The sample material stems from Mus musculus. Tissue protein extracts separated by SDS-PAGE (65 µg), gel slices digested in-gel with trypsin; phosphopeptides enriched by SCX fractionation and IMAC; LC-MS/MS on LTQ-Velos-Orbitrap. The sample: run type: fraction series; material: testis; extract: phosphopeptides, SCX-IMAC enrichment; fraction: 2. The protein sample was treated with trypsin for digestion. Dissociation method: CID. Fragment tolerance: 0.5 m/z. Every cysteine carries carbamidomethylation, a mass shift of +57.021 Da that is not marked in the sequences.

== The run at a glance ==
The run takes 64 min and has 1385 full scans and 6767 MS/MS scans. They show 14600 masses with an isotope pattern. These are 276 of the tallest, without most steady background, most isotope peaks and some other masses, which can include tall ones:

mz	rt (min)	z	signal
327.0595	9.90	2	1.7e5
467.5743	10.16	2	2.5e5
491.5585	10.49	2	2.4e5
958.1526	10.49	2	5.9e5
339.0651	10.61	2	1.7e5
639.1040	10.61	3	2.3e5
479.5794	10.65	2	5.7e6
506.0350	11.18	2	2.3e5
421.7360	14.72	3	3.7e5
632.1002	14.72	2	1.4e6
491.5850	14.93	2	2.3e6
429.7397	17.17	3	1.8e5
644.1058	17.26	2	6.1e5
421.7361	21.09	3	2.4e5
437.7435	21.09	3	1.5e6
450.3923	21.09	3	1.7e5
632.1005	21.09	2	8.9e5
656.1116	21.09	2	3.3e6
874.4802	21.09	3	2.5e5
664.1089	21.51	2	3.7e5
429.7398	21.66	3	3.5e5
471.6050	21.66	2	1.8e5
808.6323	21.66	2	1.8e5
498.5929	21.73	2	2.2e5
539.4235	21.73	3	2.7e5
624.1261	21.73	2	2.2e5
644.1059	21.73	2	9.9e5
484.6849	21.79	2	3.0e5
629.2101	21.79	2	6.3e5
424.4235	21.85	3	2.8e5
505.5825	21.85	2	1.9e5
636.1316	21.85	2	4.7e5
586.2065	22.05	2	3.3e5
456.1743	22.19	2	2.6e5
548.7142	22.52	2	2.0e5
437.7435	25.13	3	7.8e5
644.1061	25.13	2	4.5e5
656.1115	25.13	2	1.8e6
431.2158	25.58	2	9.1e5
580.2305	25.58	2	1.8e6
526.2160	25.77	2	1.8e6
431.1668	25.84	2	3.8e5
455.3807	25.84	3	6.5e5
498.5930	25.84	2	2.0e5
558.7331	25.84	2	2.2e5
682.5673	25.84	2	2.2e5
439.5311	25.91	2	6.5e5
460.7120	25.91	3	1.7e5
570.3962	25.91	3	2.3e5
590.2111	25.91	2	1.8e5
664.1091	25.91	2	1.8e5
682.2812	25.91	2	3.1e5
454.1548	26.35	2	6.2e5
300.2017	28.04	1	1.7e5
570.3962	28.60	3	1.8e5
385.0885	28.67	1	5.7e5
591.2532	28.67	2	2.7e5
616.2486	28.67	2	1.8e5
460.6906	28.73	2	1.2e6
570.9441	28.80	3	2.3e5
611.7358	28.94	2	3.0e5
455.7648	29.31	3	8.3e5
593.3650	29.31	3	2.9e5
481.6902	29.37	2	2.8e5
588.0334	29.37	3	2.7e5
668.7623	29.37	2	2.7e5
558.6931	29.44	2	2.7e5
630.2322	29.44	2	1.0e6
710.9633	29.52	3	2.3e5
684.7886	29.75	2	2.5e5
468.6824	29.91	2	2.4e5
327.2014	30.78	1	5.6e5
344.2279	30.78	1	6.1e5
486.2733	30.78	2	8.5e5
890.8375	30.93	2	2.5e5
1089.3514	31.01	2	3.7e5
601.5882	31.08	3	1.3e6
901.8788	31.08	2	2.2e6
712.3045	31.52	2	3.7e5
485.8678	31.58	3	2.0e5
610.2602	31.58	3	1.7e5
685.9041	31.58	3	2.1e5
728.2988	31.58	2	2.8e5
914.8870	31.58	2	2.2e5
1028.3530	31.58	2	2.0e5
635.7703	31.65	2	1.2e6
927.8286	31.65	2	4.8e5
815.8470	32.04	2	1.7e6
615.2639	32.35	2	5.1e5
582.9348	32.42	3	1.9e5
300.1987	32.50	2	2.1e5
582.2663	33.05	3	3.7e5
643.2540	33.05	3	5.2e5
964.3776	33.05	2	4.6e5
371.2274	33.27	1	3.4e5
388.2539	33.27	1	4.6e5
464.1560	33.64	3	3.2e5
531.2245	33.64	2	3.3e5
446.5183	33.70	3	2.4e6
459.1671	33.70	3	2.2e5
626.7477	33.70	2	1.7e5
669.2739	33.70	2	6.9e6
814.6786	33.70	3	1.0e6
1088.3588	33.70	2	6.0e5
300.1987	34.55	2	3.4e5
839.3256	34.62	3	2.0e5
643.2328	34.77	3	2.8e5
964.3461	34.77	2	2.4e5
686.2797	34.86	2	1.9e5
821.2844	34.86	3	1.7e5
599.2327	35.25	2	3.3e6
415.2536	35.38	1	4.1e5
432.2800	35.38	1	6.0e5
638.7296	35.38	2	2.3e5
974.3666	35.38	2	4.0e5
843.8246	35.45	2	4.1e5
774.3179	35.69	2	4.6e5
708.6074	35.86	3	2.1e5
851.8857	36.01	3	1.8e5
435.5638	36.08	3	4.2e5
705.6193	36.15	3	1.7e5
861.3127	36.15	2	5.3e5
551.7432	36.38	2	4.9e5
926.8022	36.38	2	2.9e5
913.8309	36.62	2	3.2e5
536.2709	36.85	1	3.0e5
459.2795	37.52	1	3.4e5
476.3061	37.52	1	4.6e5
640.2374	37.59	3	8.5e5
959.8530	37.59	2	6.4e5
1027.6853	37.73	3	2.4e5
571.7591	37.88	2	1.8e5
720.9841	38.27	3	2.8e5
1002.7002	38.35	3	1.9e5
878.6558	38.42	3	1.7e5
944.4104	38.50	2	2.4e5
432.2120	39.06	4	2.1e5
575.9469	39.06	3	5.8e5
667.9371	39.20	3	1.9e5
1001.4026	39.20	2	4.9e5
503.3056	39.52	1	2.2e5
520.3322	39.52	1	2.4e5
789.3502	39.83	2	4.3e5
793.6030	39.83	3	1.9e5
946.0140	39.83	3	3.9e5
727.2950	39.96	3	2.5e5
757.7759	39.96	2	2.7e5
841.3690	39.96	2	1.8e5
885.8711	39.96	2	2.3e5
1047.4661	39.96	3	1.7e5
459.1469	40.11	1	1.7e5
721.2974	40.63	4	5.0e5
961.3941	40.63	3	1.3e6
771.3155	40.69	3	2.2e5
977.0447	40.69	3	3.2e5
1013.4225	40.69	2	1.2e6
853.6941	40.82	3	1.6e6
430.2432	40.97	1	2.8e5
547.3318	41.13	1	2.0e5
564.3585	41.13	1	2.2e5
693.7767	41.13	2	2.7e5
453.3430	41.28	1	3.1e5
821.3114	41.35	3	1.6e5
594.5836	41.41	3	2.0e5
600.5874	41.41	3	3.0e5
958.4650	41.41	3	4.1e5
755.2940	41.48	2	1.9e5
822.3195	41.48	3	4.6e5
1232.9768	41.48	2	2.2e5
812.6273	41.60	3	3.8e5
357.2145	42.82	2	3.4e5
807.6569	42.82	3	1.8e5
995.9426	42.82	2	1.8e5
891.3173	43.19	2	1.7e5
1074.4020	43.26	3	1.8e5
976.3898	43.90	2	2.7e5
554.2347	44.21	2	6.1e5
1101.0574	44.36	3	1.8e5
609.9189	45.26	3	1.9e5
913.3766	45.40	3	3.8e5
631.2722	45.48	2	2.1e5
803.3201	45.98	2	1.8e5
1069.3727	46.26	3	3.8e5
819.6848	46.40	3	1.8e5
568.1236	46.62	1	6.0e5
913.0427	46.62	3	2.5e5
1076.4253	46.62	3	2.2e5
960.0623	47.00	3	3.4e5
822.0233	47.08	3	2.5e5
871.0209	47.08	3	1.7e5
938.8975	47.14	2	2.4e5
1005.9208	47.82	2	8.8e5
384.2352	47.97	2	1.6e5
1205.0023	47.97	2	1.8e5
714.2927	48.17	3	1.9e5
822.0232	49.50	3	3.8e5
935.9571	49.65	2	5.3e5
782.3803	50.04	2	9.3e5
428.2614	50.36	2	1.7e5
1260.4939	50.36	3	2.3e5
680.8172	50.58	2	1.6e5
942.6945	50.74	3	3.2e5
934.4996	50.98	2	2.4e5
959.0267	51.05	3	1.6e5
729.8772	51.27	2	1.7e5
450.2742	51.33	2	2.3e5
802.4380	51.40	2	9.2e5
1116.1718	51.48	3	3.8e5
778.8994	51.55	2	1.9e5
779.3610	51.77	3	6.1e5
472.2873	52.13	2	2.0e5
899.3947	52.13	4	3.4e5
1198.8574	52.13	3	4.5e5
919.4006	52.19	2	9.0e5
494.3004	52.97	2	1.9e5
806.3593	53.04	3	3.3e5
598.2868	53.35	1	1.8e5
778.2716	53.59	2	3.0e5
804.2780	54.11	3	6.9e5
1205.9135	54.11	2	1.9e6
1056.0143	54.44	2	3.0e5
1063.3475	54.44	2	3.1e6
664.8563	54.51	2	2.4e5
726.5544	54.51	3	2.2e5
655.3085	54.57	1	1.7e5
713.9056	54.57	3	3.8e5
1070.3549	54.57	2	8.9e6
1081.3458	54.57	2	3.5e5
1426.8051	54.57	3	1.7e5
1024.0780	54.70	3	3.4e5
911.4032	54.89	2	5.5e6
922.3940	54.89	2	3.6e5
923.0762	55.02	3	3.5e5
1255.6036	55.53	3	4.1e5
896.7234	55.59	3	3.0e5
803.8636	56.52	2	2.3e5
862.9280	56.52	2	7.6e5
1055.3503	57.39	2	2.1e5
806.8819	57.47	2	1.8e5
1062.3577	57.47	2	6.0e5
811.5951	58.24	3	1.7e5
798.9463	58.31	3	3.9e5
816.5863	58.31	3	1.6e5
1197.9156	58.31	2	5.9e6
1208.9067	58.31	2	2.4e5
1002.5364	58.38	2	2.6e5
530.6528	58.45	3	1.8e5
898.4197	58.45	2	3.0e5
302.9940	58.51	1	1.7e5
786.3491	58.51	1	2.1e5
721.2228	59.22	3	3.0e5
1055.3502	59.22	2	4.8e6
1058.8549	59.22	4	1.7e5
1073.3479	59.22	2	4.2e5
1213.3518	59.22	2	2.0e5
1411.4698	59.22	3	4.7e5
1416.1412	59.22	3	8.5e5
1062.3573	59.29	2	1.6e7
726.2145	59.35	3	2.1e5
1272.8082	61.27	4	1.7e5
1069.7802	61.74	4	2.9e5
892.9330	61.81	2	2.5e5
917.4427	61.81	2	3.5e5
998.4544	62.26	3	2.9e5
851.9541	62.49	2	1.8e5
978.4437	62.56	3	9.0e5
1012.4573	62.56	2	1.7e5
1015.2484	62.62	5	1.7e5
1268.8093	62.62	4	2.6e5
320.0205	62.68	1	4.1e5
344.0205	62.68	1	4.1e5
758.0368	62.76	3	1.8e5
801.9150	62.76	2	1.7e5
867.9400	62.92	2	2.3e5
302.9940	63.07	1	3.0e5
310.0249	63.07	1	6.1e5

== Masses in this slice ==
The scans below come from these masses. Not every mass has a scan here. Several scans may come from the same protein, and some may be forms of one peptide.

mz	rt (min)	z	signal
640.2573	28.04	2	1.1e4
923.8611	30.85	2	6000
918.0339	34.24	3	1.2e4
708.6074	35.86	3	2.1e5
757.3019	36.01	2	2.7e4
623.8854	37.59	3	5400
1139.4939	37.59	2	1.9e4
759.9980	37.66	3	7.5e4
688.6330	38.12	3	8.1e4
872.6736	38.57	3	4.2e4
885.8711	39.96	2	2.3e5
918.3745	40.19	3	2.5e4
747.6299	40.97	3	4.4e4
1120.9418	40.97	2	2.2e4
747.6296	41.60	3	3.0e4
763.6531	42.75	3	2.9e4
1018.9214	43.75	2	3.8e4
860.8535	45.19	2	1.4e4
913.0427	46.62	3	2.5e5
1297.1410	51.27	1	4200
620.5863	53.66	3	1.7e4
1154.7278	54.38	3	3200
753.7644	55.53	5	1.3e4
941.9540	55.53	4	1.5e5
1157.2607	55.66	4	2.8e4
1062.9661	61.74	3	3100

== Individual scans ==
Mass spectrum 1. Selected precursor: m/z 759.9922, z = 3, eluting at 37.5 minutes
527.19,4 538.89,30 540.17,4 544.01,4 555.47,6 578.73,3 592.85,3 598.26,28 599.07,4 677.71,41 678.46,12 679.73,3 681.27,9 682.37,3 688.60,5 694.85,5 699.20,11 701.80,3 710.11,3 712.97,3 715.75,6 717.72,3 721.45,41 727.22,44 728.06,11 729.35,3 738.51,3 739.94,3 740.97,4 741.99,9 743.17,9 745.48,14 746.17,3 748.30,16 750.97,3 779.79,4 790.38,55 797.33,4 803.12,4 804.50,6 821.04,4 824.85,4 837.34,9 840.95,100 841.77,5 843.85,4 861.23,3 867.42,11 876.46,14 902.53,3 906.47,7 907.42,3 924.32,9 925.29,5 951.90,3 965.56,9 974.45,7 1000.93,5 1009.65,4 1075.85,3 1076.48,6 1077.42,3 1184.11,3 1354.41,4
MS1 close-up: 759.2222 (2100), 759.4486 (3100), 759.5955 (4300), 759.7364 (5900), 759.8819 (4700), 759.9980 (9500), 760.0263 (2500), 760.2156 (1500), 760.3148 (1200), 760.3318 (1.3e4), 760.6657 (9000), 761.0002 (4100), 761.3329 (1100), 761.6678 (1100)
Peak assignments: y9 (1076.48), y9^2+ (538.89), y11 +PT(ph) (1354.41), y11^2+ (677.71), y12^2+ +Q (741.99), y13^2+ +P (790.38), y14^2+ +T (840.95), y15^2+ +A (876.46), y17^2+ +PV (974.45), b5 (527.19), b6 +A (598.26), b7 +T (699.20), b9 +PQ (924.32), y15-H2O^2+ (867.42), y17-H2O^2+ (965.56), b7-H2O (681.27), b9-H2O (906.47), precursor-H3PO4^3+ (727.22), b6 isotope (599.07), b7-H2O isotope (682.37), y9 isotope (1077.42)
Proposed peptides: {"VCAPVATPQPT(ph)PPCS(ph)PSPVR": "likely, 65%", "VCAPVATPQPT(ph)PPCSPS(ph)PVR": "unlikely, 25%"}

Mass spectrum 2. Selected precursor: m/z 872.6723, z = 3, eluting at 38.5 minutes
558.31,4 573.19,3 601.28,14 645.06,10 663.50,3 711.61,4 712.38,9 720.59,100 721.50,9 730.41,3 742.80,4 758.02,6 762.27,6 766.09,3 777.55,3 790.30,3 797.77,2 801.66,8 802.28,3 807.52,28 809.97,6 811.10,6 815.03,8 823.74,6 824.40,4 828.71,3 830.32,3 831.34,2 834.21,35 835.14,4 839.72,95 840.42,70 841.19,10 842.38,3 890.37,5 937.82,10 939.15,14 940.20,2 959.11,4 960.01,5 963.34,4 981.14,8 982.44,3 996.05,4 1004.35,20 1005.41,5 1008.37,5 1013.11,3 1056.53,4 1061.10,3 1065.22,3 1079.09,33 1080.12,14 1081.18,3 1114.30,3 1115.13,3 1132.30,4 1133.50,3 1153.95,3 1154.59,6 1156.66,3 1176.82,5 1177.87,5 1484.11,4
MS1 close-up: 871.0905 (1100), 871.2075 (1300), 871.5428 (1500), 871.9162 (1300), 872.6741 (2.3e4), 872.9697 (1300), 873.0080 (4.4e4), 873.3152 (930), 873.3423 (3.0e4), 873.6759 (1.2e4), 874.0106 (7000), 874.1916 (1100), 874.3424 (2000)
Peak assignments: y5 (601.28), y6 +E (730.41), y7 +C (890.37), y8 +N (1004.35), y12^2+ (720.59), y16^2+ (937.82), b7 (939.15), b12^2+ (742.80), b19^2+ (1177.87), y14-H3PO4^2+ (790.30), b5-H3PO4 (645.06), b14-H3PO4^2+ (815.03), precursor-H3PO4^3+ (840.42), b7 isotope (940.20), y8 isotope (1005.41)
Proposed peptides: {"S(ph)HPCT(ph)PVGT(ph)PPLQNCEPIESR": "probable, 85%"}

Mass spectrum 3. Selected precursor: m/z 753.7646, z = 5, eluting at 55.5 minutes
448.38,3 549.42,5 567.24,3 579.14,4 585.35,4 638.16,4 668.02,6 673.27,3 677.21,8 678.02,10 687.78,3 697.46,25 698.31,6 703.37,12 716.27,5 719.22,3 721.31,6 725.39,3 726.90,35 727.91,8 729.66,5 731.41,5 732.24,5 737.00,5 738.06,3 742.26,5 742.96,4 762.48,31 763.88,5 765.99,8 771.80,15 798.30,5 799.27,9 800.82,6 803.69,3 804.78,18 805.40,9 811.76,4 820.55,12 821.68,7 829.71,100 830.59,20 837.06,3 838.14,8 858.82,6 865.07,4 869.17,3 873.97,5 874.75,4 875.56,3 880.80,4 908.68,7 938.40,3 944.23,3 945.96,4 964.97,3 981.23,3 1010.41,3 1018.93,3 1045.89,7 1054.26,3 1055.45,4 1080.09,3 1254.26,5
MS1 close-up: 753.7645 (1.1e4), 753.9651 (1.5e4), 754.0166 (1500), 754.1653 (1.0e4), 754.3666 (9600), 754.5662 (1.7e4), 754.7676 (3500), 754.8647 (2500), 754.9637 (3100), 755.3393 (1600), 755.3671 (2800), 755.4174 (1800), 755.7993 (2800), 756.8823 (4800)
Peak assignments: y4 (549.42), y16^2+ (829.71), b14^2+ (677.21), b15^2+ +V (726.90), b16^2+ +A (762.48), y7-NH3 (805.40)
Proposed peptides: {"LAS(ph)PSGSTSSGLEVVAPEVTSAPVSGPGILDDSATICR": "unlikely, 25%", "LASPSGS(ph)TSSGLEVVAPEVTSAPVSGPGILDDSATICR": "unlikely, 5%", "LASPS(ph)GSTSSGLEVVAPEVTSAPVSGPGILDDSATICR": "unlikely, 5%", "LASPSGSTS(ph)SGLEVVAPEVTSAPVSGPGILDDSATICR": "unlikely, 5%"}

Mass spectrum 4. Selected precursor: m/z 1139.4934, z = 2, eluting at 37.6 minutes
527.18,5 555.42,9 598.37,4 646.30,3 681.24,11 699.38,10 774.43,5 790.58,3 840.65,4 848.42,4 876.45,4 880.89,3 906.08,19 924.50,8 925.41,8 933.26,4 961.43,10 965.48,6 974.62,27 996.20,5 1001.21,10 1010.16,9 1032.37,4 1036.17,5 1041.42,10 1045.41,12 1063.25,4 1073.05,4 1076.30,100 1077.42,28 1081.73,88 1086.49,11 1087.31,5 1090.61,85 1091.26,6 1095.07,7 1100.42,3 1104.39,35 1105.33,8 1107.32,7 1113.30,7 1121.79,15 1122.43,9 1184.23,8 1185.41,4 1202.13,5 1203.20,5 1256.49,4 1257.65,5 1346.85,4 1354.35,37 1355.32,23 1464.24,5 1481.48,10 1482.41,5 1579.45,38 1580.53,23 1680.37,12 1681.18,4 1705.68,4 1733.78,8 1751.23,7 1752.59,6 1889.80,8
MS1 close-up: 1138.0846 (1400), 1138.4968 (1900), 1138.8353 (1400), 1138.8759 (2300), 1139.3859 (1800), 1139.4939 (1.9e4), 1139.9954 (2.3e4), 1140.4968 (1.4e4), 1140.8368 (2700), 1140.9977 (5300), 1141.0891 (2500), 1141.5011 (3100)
Peak assignments: y5 (555.42), y9 (1076.30), y11 +PT(ph) (1354.35), y13 +PQ (1579.45), y14 +T (1680.37), y14^2+ (840.65), y15^2+ +A (876.45), y17^2+ +PV (974.62), y18^2+ +A (1010.16), b5 (527.18), b6 +A (598.37), b7 +T (699.38), b9 +PQ (924.50), y11-H3PO4 (1256.49), y13-H3PO4 (1481.48), y16-H3PO4 (1752.59), y17-H3PO4^2+ (925.41), b7-H2O (681.24), b9-H2O (906.08), b11-H3PO4 (1104.39), b11-H2O (1184.23), b15-H2O (1705.68), y8-H2O or y18-H3PO4^2+ (961.43), precursor-H3PO4^2+ (1090.61), y9 isotope (1077.42), b11-H3PO4 isotope (1105.33), y11 isotope (1355.32), y13 isotope (1580.53), y14 isotope (1681.18)
Proposed peptides: {"VCAPVATPQPT(ph)PPCS(ph)PSPVR": "probable, 90%", "VCAPVATPQPTPPCS(ph)PS(ph)PVR": "unlikely, 5%"}

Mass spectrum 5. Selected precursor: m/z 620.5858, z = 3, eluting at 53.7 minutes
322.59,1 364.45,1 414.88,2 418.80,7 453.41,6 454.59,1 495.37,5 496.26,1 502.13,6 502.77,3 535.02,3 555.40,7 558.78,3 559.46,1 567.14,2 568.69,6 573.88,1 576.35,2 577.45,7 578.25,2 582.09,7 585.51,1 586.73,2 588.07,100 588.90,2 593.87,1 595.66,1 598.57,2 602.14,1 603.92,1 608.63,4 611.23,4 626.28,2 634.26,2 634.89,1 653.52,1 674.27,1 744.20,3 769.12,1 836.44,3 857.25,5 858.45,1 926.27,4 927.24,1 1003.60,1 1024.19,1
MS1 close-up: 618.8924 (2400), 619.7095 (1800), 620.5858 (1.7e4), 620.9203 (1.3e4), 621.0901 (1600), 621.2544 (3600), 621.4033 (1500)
Peak assignments: y5 (495.37), y8 +PLM (836.44), y8^2+ (418.80), y9^2+ +S(ph) (502.13), y10^2+ +L (558.78), b6 (744.20), y9-H3PO4^2+ (453.41), b8-H3PO4 (926.27), b10-H3PO4^2+ (568.69), precursor-H3PO4^3+ (588.07), y5 isotope (496.26), b8-H3PO4 isotope (927.24)
Proposed peptides: {"KPS(ph)S(ph)PSLS(ph)PLMGFGSK": "likely, 65%", "KPSS(ph)PS(ph)LS(ph)PLMGFGSK": "unlikely, 5%"}

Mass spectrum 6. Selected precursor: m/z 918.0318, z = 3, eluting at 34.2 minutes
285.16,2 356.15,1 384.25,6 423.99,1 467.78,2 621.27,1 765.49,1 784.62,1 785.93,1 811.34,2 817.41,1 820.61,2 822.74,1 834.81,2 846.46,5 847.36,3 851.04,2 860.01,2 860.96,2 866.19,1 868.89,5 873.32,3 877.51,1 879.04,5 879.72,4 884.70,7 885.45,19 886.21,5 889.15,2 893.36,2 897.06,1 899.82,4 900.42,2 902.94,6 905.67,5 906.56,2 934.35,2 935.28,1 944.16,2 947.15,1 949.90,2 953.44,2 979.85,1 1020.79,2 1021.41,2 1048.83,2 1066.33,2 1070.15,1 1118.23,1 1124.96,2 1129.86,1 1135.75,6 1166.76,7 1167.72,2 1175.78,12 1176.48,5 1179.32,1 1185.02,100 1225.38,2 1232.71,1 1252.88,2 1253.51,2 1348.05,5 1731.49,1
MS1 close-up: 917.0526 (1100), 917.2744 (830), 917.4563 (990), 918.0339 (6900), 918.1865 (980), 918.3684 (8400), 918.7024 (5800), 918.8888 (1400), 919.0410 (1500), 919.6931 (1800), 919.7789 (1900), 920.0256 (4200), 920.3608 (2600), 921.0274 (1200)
Peak assignments: y10 (1021.41), y22^2+ (1185.02), b4 (384.25), b20^2+ (1066.33), b24^2+ (1252.88), y22-H2O^2+ (1175.78), precursor-H3PO4^3+ (885.45)
Proposed peptides: {"VNAVPGGS(ph)LSDDS(ph)DQESSPESTGQTK": "possible, 45%", "VNAVPGGS(ph)LS(ph)DDSDQESSPESTGQTK": "unlikely, 30%", "VNAVPGGSLS(ph)DDS(ph)DQESSPESTGQTK": "unlikely, 10%"}

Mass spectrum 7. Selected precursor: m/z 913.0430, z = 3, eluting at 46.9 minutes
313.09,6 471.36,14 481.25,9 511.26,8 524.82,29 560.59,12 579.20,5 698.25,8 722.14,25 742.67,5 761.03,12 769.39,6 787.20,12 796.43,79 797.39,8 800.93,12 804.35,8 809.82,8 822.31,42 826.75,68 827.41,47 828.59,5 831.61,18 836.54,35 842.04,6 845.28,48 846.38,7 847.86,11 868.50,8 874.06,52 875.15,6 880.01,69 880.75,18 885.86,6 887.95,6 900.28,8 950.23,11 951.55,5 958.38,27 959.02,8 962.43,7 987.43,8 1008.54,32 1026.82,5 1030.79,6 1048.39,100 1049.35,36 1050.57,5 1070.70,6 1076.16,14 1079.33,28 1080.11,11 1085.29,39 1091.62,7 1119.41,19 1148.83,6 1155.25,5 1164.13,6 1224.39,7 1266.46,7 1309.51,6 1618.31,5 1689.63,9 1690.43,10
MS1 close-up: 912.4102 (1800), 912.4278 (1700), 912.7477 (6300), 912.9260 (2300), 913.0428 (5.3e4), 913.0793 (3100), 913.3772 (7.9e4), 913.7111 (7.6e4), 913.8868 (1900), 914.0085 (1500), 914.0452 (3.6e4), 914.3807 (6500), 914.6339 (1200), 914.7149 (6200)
Peak assignments: y5 (471.36), y8 +PSS(ph) (822.31), y10 +PE (1048.39), y10^2+ (524.82), y11 +A (1119.41), y11^2+ (560.59), y12 +F (1266.46), y14^2+ +SM (742.67), y16^2+ +PA (826.75), y19^2+ +S(ph)PV (1008.54), y22^2+ +PVD (1164.13), b6 (722.14), b9 +S(ph)PV (1085.29), b14^2+ (809.82), b15 +A (1689.63), b15^2+ (845.28), y8-H2O (804.35), y11-H3PO4^2+ (511.26), y15-H2O^2+ (769.39), b3-H3PO4 (313.09), b9-H3PO4 (987.43), b14-H3PO4^2+ (761.03), b14-H2O^2+ (800.93), b15-H3PO4^2+ (796.43), b15-H2O^2+ (836.54), a5 (579.20), b17^2+ or b18-H3PO4^2+ (958.38), precursor-H3PO4^3+ (880.01), y10 isotope (1049.35)
Proposed peptides: {"SRS(ph)PVDS(ph)PVPASMFAPEPSS(ph)PGAAR": "likely, 75%", "SRS(ph)PVDS(ph)PVPASMFAPEPS(ph)SPGAAR": "unlikely, 10%", "S(ph)RSPVDS(ph)PVPASMFAPEPSS(ph)PGAAR": "unlikely, 5%"}

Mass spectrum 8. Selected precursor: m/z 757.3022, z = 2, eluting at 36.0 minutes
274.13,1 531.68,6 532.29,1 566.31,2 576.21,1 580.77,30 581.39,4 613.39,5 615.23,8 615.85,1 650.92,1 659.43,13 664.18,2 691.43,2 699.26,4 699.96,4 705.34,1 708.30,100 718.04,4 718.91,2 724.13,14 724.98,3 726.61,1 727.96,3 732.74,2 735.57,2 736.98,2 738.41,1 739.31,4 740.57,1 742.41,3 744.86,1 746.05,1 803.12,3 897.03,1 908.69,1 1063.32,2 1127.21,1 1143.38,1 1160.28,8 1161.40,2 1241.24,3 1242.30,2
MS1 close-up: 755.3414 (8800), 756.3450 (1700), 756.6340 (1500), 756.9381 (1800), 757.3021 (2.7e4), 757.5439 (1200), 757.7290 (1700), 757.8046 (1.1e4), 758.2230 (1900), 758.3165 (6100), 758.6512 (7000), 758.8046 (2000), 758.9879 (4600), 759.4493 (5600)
Peak assignments: y5 (613.39), y6 +E (742.41), y10^2+ (580.77), y11^2+ +S(ph) (664.18), y12^2+ +A (699.96), y11-H3PO4^2+ (615.23), b8-H3PO4 (803.12), precursor-H3PO4^2+ (708.30)
Proposed peptides: {"DAS(ph)PPGS(ph)EPEIVR": "confident, 99%"}

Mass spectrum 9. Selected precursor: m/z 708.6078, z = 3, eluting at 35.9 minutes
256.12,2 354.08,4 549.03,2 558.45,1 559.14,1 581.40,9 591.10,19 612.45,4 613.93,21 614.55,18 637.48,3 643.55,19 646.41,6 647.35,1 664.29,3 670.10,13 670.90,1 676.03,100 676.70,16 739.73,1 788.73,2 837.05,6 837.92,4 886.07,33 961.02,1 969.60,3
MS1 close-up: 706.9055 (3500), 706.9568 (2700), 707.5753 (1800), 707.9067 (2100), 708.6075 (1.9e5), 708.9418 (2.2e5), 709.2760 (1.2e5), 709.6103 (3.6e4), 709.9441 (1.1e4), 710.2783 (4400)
Peak assignments: y11^2+ (676.70), y15^2+ (886.07), y15^3+ (591.10), y16^2+ +S(ph) (969.60), b3 +DAS(ph) (354.08), y15-H3PO4^2+ (837.05), y16-H3PO4^3+ (613.93), b3-H3PO4 (256.12), precursor-H3PO4^3+ (676.03)
Proposed peptides: {"DAS(ph)PPGS(ph)EPEIDRSS(ph)AIR": "possible, 45%", "DAS(ph)PPGS(ph)EPEIDRS(ph)SAIR": "possible, 40%"}

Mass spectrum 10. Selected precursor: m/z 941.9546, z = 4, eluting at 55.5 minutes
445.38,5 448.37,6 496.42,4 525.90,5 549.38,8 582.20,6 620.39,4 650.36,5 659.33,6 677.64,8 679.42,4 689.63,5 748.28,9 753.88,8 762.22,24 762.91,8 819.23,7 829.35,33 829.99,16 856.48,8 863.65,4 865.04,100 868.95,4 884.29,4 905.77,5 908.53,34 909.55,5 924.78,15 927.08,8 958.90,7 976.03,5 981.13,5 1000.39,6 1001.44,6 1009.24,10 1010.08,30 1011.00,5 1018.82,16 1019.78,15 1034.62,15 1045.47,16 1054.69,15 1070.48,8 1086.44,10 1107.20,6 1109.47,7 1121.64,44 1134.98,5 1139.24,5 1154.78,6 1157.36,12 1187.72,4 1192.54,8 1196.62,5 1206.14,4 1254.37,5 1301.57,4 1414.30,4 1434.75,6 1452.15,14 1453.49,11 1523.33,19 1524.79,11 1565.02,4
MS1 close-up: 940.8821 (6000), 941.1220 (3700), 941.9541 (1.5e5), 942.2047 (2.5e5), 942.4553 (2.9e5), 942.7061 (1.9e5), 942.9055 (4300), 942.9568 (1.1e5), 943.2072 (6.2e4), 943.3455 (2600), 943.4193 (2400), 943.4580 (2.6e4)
Peak assignments: y3 +ICR (448.37), y4 +T (549.38), y5 +A (620.39), y9^2+ (525.90), y12^2+ +PGI (659.33), y16^2+ (829.35), y17^2+ +A (865.04), y18^2+ +S (908.53), y19^2+ +T (958.90), y22^2+ +PEV (1121.64), y23^2+ +A (1157.36), b13 (1254.37), b19^2+ (924.78), b21^2+ +TS (1018.82), b22^2+ +A (1054.69), b28^2+ (1301.57), b15-H2O (1434.75), b21-H2O^2+ (1010.08), b22-H2O^2+ (1045.47)
Proposed peptides: {"LAS(ph)PSGSTSSGLEVVAPEVTSAPVSGPGILDDSATICR": "possible, 40%", "LASPSGS(ph)TSSGLEVVAPEVTSAPVSGPGILDDSATICR": "unlikely, 10%", "LASPS(ph)GSTSSGLEVVAPEVTSAPVSGPGILDDSATICR": "unlikely, 10%", "LASPSGSTS(ph)SGLEVVAPEVTSAPVSGPGILDDSATICR": "unlikely, 10%"}

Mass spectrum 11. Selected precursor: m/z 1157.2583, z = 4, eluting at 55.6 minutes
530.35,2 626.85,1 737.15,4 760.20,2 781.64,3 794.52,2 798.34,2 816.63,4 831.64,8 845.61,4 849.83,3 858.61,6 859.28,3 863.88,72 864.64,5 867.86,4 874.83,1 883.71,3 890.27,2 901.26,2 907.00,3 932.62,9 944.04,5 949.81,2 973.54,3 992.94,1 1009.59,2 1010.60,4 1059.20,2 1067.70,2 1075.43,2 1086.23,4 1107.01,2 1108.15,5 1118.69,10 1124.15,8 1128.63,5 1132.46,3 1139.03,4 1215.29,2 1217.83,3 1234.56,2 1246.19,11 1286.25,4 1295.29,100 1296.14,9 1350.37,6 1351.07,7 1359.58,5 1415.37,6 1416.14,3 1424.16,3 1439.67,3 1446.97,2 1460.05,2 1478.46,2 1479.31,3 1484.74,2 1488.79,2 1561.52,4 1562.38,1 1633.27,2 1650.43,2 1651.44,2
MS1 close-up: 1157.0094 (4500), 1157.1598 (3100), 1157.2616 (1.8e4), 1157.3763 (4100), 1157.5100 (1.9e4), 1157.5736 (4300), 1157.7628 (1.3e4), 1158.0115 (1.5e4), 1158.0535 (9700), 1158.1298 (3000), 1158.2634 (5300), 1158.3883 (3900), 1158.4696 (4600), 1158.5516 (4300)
Peak assignments: y20^2+ (1246.19), b19^2+ (1295.29), b19^3+ (863.88)
Proposed peptides: {"LCFCKCWTCFKEVDAEQYYSELEEQLTDEFNAELNR selected as M+1": "possible, 40%"}

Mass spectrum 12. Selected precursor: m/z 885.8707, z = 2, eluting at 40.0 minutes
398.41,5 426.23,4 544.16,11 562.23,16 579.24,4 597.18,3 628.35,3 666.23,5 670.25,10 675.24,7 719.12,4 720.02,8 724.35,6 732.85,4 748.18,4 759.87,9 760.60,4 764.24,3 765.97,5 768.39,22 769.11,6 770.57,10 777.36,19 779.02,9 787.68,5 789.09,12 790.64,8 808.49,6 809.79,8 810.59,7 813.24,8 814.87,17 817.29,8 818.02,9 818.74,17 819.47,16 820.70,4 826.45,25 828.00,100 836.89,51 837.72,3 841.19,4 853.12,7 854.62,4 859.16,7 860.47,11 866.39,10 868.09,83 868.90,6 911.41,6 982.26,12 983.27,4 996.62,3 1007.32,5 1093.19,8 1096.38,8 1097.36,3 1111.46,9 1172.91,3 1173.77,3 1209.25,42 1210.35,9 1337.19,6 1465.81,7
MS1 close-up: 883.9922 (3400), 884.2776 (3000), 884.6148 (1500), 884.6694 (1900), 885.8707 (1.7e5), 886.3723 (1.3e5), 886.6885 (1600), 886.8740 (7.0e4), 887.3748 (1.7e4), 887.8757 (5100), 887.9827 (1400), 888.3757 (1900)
Peak assignments: y5 (562.23), y6 +I (675.24), y7 +N (789.09), y8 +A (860.47), y9 +F (1007.32), b6 (764.24), b7 +F (911.41), b8 +A (982.26), b9 +N (1096.38), b10 +I (1209.25), b14^2+ (826.45), y5-H2O (544.16), b5-H3PO4 (579.24), b6-H3PO4 (666.23), b7-H3PO4 (813.24), b10-H3PO4 (1111.46), b14-H3PO4^2+ (777.36), precursor-H3PO4^2+ (836.89), b8 isotope (983.27), b9 isotope (1097.36), b10 isotope (1210.35)
Proposed peptides: {"LKS(ph)S(ph)TSFANIQENAT": "unlikely, 25%", "LKS(ph)STS(ph)FANIQENAT": "unlikely, 25%", "LKSS(ph)TS(ph)FANIQENAT": "unlikely, 15%", "LKSS(ph)T(ph)SFANIQENAT": "unlikely, 10%"}

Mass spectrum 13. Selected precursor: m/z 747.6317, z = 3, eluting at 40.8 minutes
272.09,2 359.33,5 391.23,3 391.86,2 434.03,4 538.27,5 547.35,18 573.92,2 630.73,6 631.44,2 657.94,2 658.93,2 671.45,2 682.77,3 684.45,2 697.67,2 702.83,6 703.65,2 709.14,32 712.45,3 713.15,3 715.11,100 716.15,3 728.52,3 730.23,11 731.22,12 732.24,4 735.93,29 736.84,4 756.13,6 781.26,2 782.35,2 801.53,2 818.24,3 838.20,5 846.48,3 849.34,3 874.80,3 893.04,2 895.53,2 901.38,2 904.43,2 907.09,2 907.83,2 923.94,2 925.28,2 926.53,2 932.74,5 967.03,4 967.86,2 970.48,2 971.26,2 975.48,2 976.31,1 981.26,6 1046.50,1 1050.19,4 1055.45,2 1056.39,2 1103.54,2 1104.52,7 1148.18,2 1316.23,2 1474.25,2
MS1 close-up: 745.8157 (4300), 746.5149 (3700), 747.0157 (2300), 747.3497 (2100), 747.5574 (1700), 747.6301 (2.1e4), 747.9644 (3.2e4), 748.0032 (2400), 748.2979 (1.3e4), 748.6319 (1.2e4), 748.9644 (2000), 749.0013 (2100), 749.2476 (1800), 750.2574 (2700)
Peak assignments: y2 +PR (272.09), y7 (838.20), y8 +S (925.28), y10^2+ +PA (547.35), y11^2+ +S(ph) (630.73), y12^2+ +Y (712.45), b3 +CIC (434.03), b6 +PSL (731.22), b7 +S (818.24), b8 +Y (981.26), b9 +S(ph) (1148.18), y10-H2O^2+ (538.27), b6-H2O (713.15), b15-H3PO4^2+ (849.34), b16-H2O^2+ (932.74), precursor-H3PO4^3+ (715.11), b6 isotope (732.24)
Proposed peptides: {"CICPSLSYS(ph)PASS(ph)PQSSPR": "probable, 90%", "CICPSLSYS(ph)PAS(ph)SPQSSPR": "unlikely, 5%"}

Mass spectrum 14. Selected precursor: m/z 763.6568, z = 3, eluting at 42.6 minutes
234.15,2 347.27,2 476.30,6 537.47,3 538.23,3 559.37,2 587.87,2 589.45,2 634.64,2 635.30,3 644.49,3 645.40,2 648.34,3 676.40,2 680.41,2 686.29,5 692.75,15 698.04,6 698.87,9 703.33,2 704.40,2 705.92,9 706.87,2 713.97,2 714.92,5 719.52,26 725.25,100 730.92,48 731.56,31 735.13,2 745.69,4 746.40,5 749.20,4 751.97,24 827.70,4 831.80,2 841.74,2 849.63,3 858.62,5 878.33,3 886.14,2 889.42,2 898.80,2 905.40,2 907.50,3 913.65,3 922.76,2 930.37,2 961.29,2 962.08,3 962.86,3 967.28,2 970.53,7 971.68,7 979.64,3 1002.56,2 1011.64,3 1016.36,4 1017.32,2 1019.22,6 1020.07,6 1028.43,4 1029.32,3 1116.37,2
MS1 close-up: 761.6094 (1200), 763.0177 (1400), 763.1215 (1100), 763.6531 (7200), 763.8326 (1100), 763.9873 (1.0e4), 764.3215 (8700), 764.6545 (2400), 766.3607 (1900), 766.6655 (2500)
Peak assignments: y2 +SK (234.15), y3 +I (347.27), y4 +E (476.30), y6 +SI (676.40), y8 +DS (878.33), y11^2+ +NS(ph)Q (644.49), b5 (635.30), b7 +S(ph)S (889.42), b9 +LN (1116.37), b11^2+ +S(ph)Q (705.92), b15^2+ (907.50), b17^2+ +EI (1028.43), y7-NH3 (746.40), y12-NH3^2+ (692.75), b6-H3PO4 (704.40), b12-H3PO4^2+ (714.92), b15-H3PO4^2+ (858.62), b17-H3PO4^2+ (979.64), precursor-H3PO4^3+ (730.92)
Proposed peptides: {"RT(ph)PSLS(ph)SLNS(ph)QDSSIEISK": "unlikely, 30%", "RTPS(ph)LS(ph)SLNS(ph)QDSSIEISK": "unlikely, 25%", "RT(ph)PSLSS(ph)LNS(ph)QDSSIEISK": "unlikely, 20%", "RTPS(ph)LSS(ph)LNS(ph)QDSSIEISK": "unlikely, 20%"}

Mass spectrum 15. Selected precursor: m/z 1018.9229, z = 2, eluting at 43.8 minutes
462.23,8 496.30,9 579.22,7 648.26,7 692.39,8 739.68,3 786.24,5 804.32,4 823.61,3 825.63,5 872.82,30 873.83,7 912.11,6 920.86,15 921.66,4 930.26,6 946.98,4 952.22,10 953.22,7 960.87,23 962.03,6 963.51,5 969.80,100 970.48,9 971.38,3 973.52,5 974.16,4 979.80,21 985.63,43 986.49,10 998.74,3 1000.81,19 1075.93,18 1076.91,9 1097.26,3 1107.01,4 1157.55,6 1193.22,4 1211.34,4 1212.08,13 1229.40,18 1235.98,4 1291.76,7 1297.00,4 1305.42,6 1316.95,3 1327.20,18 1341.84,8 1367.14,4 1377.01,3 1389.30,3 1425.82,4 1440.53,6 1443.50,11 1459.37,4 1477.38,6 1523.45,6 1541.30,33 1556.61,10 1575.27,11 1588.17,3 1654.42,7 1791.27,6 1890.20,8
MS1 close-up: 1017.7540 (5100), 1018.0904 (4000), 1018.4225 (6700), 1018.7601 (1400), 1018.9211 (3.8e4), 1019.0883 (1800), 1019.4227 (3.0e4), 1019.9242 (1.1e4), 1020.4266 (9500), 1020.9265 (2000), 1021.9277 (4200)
Peak assignments: y4 (462.23), y6 +GE (648.26), y8 +S(ph)D (930.26), y10 +S(ph)D (1212.08), y11 +D (1327.20), y13 +TI (1541.30), y14 +I (1654.42), b5 (496.30), b12 (1389.30), b14 +GE (1575.27), y8-H2O (912.11), y11-H3PO4 (1229.40), y13-H3PO4 (1443.50), y13-H2O (1523.45), y14-H3PO4 (1556.61), b6-H2O (579.22), b7-H2O (692.39), b9-H2O (974.16), b14-H3PO4 (1477.38), precursor-H3PO4^2+ (969.80)
Proposed peptides: {"SPVVITIDS(ph)DS(ph)DGESEVK": "confident, 98%"}

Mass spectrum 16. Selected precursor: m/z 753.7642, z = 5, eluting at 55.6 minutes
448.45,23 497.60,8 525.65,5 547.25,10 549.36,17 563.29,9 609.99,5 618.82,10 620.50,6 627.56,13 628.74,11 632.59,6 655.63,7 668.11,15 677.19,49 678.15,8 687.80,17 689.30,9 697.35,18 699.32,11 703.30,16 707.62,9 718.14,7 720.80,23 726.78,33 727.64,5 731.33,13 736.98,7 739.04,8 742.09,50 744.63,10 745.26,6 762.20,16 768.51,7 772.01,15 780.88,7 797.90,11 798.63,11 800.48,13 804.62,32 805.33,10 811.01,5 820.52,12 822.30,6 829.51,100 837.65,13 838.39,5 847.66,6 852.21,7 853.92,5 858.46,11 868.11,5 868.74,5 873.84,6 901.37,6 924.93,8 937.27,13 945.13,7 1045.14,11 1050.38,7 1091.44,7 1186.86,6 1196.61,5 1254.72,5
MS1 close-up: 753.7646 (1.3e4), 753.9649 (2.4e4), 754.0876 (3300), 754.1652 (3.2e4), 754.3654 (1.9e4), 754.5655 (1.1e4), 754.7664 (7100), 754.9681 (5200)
Peak assignments: y3 +ICR (448.45), y4 +T (549.36), y5 +A (620.50), y6 +S (707.62), y7 +D (822.30), y8 +D (937.27), y14^2+ (731.33), y16^2+ +PV (829.51), b13 (1254.72), y6-H2O (689.30), y7-NH3 (805.33)
Proposed peptides: {"LAS(ph)PSGSTSSGLEVVAPEVTSAPVSGPGILDDSATICR": "unlikely, 35%", "LASPSGSTS(ph)SGLEVVAPEVTSAPVSGPGILDDSATICR": "unlikely, 15%", "LASPSGSTSS(ph)GLEVVAPEVTSAPVSGPGILDDSATICR": "unlikely, 15%", "LASPS(ph)GSTSSGLEVVAPEVTSAPVSGPGILDDSATICR": "unlikely, 10%"}

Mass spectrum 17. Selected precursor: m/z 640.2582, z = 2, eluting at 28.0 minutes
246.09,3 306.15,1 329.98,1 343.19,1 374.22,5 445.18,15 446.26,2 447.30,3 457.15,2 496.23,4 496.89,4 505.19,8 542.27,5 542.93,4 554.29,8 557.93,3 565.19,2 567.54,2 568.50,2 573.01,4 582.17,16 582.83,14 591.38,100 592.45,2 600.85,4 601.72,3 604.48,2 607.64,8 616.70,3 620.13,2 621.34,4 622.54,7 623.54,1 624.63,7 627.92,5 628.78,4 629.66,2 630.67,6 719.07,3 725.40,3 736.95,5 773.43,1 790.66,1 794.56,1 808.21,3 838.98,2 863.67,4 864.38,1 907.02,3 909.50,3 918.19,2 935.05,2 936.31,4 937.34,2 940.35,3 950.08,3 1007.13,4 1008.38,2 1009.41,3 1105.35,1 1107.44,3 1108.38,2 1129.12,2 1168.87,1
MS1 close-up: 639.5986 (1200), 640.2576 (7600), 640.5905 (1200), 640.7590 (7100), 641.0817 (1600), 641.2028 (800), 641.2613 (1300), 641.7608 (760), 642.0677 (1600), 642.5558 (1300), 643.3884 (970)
Peak assignments: y2 +AR (246.09), y3 +Q (374.22), y4 +A (445.18), y6 +S(ph)I (725.40), y8 +TN (940.35), y9 +S(ph) (1107.44), y9^2+ (554.29), y9-H3PO4 (1009.41), y9-H3PO4^2+ (505.19), b4-H3PO4 (343.19), b5-H3PO4 (457.15), b8-H3PO4 (808.21), b9-H3PO4 (936.31), precursor-H3PO4^2+ (591.38), y4 isotope (446.26), b9-H3PO4 isotope (937.34), y9 isotope (1108.38)
Proposed peptides: {"TAS(ph)TNS(ph)IAQAR": "probable, 85%", "TAST(ph)NS(ph)IAQAR": "unlikely, 15%"}

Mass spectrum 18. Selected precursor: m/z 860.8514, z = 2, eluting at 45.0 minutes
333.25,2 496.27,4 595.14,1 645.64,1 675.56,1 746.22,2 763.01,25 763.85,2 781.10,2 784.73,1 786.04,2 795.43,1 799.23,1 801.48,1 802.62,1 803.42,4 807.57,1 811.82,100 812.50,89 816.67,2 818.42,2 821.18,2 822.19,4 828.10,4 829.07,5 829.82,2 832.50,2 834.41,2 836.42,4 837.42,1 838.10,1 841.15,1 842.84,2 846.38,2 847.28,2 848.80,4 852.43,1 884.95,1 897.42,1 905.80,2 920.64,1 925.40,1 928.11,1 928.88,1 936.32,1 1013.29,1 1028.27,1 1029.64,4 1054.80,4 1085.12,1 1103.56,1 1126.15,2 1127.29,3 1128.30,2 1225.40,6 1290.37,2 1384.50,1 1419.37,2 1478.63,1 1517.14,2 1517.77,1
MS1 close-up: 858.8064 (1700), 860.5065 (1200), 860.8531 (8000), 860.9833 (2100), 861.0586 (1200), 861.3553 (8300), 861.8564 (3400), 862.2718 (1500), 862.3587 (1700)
Peak assignments: y4 (496.27), b9 (1225.40), b9-H3PO4 (1127.29), precursor-H3PO4^2+ (811.82)
Proposed peptides: {"T(ph)RS(ph)LS(ph)VEIVYEGK": "probable, 85%"}

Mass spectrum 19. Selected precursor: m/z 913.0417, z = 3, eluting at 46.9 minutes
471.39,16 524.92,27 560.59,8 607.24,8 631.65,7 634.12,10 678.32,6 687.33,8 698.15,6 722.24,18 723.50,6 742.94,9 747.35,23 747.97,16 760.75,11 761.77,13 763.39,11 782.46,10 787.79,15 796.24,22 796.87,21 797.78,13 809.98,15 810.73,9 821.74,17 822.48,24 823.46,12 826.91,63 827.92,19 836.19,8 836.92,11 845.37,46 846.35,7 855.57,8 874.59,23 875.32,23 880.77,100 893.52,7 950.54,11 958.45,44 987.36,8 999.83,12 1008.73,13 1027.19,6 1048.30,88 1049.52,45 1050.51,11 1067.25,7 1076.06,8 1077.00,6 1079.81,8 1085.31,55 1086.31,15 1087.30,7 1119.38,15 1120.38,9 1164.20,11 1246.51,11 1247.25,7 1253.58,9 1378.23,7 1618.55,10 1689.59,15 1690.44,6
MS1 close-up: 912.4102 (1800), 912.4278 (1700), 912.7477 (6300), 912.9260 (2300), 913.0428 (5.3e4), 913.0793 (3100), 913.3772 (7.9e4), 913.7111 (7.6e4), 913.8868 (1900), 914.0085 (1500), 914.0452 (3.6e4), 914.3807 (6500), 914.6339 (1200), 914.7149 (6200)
Peak assignments: y10 (1048.30), y10^2+ (524.92), y11 +A (1119.38), y12^2+ +F (634.12), y14^2+ +SM (742.94), y16^2+ +PA (826.91), y19^2+ +S(ph)PV (1008.73), y22^2+ +PVD (1164.20), y23^2+ +S(ph) (1247.25), b5 (607.24), b6 +D (722.24), b9 +S(ph)PV (1085.31), b14 (1618.55), b14^2+ (809.98), b15 +A (1689.59), b15^2+ (845.37), b17^2+ +PE (958.45), b23^2+ (1246.51), b9-H3PO4 (987.36), b9-H2O (1067.25), b13-H3PO4^2+ (687.33), b14-H3PO4^2+ (760.75), b15-H3PO4^2+ (796.24), b15-H2O^2+ (836.19), y19-NH3^2+ or y19-H2O^2+ (999.83), precursor-H3PO4^3+ (880.77), b9 isotope (1086.31), y11 isotope (1120.38), b15 isotope (1690.44)
Proposed peptides: {"SRS(ph)PVDS(ph)PVPASMFAPEPSS(ph)PGAAR": "likely, 75%", "S(ph)RSPVDS(ph)PVPASMFAPEPSS(ph)PGAAR": "unlikely, 5%", "SRS(ph)PVDS(ph)PVPASMFAPEPS(ph)SPGAAR": "unlikely, 5%"}

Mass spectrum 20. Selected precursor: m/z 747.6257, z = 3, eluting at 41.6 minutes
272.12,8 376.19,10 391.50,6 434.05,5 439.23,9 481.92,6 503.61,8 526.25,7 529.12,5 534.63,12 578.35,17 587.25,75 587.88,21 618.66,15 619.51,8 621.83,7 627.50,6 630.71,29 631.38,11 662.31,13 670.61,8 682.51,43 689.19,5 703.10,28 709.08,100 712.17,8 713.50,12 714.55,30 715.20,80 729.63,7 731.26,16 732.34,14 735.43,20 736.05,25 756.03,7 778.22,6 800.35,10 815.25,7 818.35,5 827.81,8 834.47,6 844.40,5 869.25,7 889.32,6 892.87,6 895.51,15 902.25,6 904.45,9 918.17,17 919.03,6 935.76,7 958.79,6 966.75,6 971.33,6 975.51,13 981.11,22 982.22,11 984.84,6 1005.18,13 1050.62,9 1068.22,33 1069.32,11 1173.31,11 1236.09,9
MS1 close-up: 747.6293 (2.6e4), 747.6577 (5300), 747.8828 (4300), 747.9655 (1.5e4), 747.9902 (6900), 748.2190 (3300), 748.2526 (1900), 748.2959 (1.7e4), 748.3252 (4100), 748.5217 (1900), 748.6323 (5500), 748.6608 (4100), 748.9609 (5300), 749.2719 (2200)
The same precursor as scan 13. A modification may sit on another residue here, which would move the fragments between the two sites. The peaks in common include scan 13's b3, b6, b7, b8, y2, y11^2+ and y12^2+.
Peak assignments: y2 +PR (272.12), y3 +S(ph) (439.23), y6^2+ +PQS (376.19), y7 +S(ph) (918.17), y8 +S (1005.18), y10 +PA (1173.31), y10^2+ (587.25), y11^2+ +S (630.71), y12^2+ +Y (712.17), y16^2+ (904.45), b3 +CIC (434.05), b6 +PSL (731.26), b7 +S (818.35), b8 +Y (981.11), b9 +S (1068.22), b9^2+ (534.63), b11^2+ +PA (618.66), b12^2+ +S (662.31), b7-H2O (800.35), b16-H2O^2+ (892.87), y12-H2O^2+ or a6 (703.10), precursor-H3PO4^3+ (715.20), y7 isotope (919.03), b8 isotope (982.22), b9 isotope (1069.32)
Proposed peptides: {"CICPSLSYSPASS(ph)PQSS(ph)PR": "likely, 75%", "CICPSLSYSPASS(ph)PQS(ph)SPR": "unlikely, 15%"}

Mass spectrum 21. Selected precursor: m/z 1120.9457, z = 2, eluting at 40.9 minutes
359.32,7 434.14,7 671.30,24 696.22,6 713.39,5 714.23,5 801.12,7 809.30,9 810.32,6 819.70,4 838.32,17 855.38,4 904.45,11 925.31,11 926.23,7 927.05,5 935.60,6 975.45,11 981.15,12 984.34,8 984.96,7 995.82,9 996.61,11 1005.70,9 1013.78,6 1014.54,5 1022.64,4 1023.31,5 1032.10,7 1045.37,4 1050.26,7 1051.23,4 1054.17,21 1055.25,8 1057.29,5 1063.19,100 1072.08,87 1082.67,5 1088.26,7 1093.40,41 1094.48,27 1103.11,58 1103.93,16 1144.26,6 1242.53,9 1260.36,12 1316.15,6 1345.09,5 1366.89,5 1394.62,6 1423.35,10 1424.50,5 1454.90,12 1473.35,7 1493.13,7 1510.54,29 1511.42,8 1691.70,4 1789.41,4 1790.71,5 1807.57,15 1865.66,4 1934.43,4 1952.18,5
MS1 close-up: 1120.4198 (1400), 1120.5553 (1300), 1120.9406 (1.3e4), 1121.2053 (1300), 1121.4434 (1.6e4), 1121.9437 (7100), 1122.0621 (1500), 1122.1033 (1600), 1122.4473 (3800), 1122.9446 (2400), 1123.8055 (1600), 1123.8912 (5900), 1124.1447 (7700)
Same neutral mass as scan 13, at another charge and at about the same time. The peaks in common include scan 13's b3, y7 and y8.
Peak assignments: y3 +SPR (359.32), y6 +PQS (671.30), y7 +S(ph) (838.32), y8 +S (925.31), y10 +PA (1093.40), y11 +S(ph) (1260.36), y12 +Y (1423.35), y13 +S (1510.54), y16 +PSL (1807.57), y16^2+ (904.45), y17^2+ +C (984.34), b3 +CIC (434.14), y16-NH3 (1790.71), y16-H3PO4^2+ (855.38), y17-H2O^2+ (975.45), b6-H2O (713.39), b6-NH3 (714.23), b9-H3PO4 (1050.26), b16-NH3 (1865.66), precursor-H3PO4^2+ (1072.08), y8 isotope (926.23), b9-H3PO4 isotope (1051.23), y10 isotope (1094.48), y12 isotope (1424.50), y13 isotope (1511.42)
Proposed peptides: {"CICPSLSYS(ph)PASS(ph)PQSSPR": "probable, 90%"}

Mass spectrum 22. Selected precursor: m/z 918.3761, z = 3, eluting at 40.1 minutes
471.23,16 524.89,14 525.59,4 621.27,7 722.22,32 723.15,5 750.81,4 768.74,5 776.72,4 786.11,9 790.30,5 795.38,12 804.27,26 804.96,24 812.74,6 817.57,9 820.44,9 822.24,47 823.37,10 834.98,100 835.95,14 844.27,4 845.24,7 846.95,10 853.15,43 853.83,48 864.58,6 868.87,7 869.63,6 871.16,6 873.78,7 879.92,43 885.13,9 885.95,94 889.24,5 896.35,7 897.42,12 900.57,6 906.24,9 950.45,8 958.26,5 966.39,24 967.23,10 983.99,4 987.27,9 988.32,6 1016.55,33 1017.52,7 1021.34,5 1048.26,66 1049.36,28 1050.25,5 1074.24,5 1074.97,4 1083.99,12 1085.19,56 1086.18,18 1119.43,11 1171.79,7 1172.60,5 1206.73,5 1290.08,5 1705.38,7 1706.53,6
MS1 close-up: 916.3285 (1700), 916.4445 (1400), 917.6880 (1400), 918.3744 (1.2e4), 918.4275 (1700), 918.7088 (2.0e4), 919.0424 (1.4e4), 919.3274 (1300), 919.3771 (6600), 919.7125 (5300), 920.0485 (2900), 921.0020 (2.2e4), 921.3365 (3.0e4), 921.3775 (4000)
Peak assignments: y5 (471.23), y8 +PSS(ph) (822.24), y10 +PE (1048.26), y10^2+ (524.89), y11 +A (1119.43), y14^2+ +SM(ox)F (750.81), y16^2+ +PA (834.98), y19^2+ +S(ph)PV (1016.55), y22^2+ +PVD (1171.79), b6 (722.22), b7 +S(ph) (889.24), b9 +PV (1085.19), b14^2+ (817.57), b15^2+ +A (853.83), b24^2+ (1290.08), y10-H3PO4 (950.45), y11-H3PO4 (1021.34), y23-H3PO4^2+ (1206.73), b7-H2O (871.16), b9-H3PO4 (987.27), b14-H3PO4^2+ (768.74), b15-H2O^2+ (844.27), y15^2+ or y16-H3PO4^2+ (786.11), y8-H2O or b15-H3PO4^2+ (804.27), b17^2+ or b18-H3PO4^2+ (966.39), precursor-H3PO4^3+ (885.95), b6 isotope (723.15), y8 isotope (823.37), b9-H3PO4 isotope (988.32), y10 isotope (1049.36), b9 isotope (1086.18)
Proposed peptides: {"SRS(ph)PVDS(ph)PVPASM(ox)FAPEPSS(ph)PGAAR": "likely, 70%", "SRS(ph)PVDS(ph)PVPASM(ox)FAPEPS(ph)SPGAAR": "unlikely, 20%", "S(ph)RSPVDS(ph)PVPASM(ox)FAPEPSS(ph)PGAAR": "unlikely, 5%"}

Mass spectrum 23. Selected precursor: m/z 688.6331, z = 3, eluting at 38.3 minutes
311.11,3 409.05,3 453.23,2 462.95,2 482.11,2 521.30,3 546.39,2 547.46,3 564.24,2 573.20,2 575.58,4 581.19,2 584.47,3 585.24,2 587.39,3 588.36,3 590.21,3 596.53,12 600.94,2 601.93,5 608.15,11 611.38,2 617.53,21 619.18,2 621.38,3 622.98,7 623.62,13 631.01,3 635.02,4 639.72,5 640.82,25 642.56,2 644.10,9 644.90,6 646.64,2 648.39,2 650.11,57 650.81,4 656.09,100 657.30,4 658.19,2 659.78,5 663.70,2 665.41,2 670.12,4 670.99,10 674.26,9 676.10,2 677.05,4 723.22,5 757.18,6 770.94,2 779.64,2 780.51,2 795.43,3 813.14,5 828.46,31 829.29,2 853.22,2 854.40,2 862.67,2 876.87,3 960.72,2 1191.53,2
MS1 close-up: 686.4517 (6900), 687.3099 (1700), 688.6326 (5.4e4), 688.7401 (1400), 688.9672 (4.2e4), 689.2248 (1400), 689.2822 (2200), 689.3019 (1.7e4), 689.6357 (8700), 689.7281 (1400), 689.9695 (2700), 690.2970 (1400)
Peak assignments: y7 (795.43), y11^2+ (596.53), y15^2+ (828.46), y17^3+ +PS(ph) (640.82), b4 (409.05), y6-H3PO4 (584.47), y11-H3PO4^2+ (547.46), y12-H3PO4^2+ (631.01), y12-H2O^2+ (670.99), y13-H3PO4^2+ (674.26), b4-H3PO4 (311.11), b6-H3PO4 (521.30), precursor-H3PO4^3+ (656.09)
Proposed peptides: {"SGPS(ph)PLSS(ph)PNGKLTVAS(ph)PK": "possible, 60%", "S(ph)GPSPLSS(ph)PNGKLTVAS(ph)PK": "unlikely, 15%", "SGPS(ph)PLS(ph)SPNGKLTVAS(ph)PK": "unlikely, 15%"}

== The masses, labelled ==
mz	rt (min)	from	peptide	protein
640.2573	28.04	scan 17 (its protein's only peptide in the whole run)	TAS(ph)TNS(ph)IAQAR (site uncertain)	Gng12 (rests on one peptide)
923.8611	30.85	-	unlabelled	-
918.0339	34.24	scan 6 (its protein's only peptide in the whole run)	VNAVPGGS(ph)LSDDS(ph)DQESSPESTGQTK (site uncertain)	Mapk1ip1l (rests on one peptide)
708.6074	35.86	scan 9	DAS(ph)PPGS(ph)EPEIDRSS(ph)AIR (site uncertain)	Ott
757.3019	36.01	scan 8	DAS(ph)PPGS(ph)EPEIVR	a variant or close relative of Ott
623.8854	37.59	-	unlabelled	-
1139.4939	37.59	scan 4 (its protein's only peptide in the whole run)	VCAPVATPQPT(ph)PPCS(ph)PSPVR (site uncertain)	Talpid3 (rests on one peptide)
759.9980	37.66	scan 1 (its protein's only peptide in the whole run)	VCAPVATPQPT(ph)PPCS(ph)PSPVR (site uncertain)	Talpid3 (rests on one peptide)
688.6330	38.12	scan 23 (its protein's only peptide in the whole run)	SGPS(ph)PLSS(ph)PNGKLTVAS(ph)PK (site uncertain)	Ankrd17 (rests on one peptide)
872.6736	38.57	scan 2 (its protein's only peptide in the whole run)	S(ph)HPCT(ph)PVGT(ph)PPLQNCEPIESR	Efcab6 (rests on one peptide)
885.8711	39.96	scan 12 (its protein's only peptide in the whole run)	LKS(ph)S(ph)TSFANIQENAT (site uncertain)	Ostm1 (rests on one peptide)
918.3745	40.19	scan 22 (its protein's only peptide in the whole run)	SRS(ph)PVDS(ph)PVPASM(ox)FAPEPSS(ph)PGAAR (site uncertain)	Gtpbp1 (rests on one peptide)
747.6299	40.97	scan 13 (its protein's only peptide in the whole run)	CICPSLSYS(ph)PASS(ph)PQSSPR (site uncertain)	Camkk2 (or a close relative) (rests on one peptide)
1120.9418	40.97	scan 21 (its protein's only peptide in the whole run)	CICPSLSYS(ph)PASS(ph)PQSSPR	Camkk2 (or a close relative) (rests on one peptide)
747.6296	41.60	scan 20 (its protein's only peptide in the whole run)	CICPSLSYSPASS(ph)PQSS(ph)PR (site uncertain)	Camkk2 (or a close relative) (rests on one peptide)
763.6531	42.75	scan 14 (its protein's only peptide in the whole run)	RT(ph)PSLS(ph)SLNS(ph)QDSSIEISK (site uncertain)	Kidins220 (rests on one peptide)
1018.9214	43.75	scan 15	SPVVITIDS(ph)DS(ph)DGESEVK	Topors
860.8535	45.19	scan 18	T(ph)RS(ph)LS(ph)VEIVYEGK	Topors
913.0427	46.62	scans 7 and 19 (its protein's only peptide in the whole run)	SRS(ph)PVDS(ph)PVPASMFAPEPSS(ph)PGAAR (site uncertain)	Gtpbp1 (rests on one peptide)
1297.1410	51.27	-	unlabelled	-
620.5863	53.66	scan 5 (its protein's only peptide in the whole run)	KPS(ph)S(ph)PSLS(ph)PLMGFGSK (uncertain)	Pard3b, if the peptide is right (rests on one peptide)
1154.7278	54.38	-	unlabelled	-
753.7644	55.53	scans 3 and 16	LAS(ph)PSGSTSSGLEVVAPEVTSAPVSGPGILDDSATICR (only a guess)	Trim28, if the peptide is right
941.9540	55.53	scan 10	LAS(ph)PSGSTSSGLEVVAPEVTSAPVSGPGILDDSATICR (only a guess)	Trim28, if the peptide is right
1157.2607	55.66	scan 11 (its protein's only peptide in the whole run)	LCFCKCWTCFKEVDAEQYYSELEEQLTDEFNAELNR selected as M+1 (only a guess)	Tmem63c, if the peptide is right (rests on one peptide)
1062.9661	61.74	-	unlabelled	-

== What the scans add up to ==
- Scans 8 and 9: 2 peptides of Ott protein (Ott, Q62012) or of its close relatives.
- Scans 15 and 18: 2 peptides of E3 ubiquitin-protein ligase Topors (Topors, Q80Z37). These scans cover residues 859-871 and 901-918 of its 1033 residues.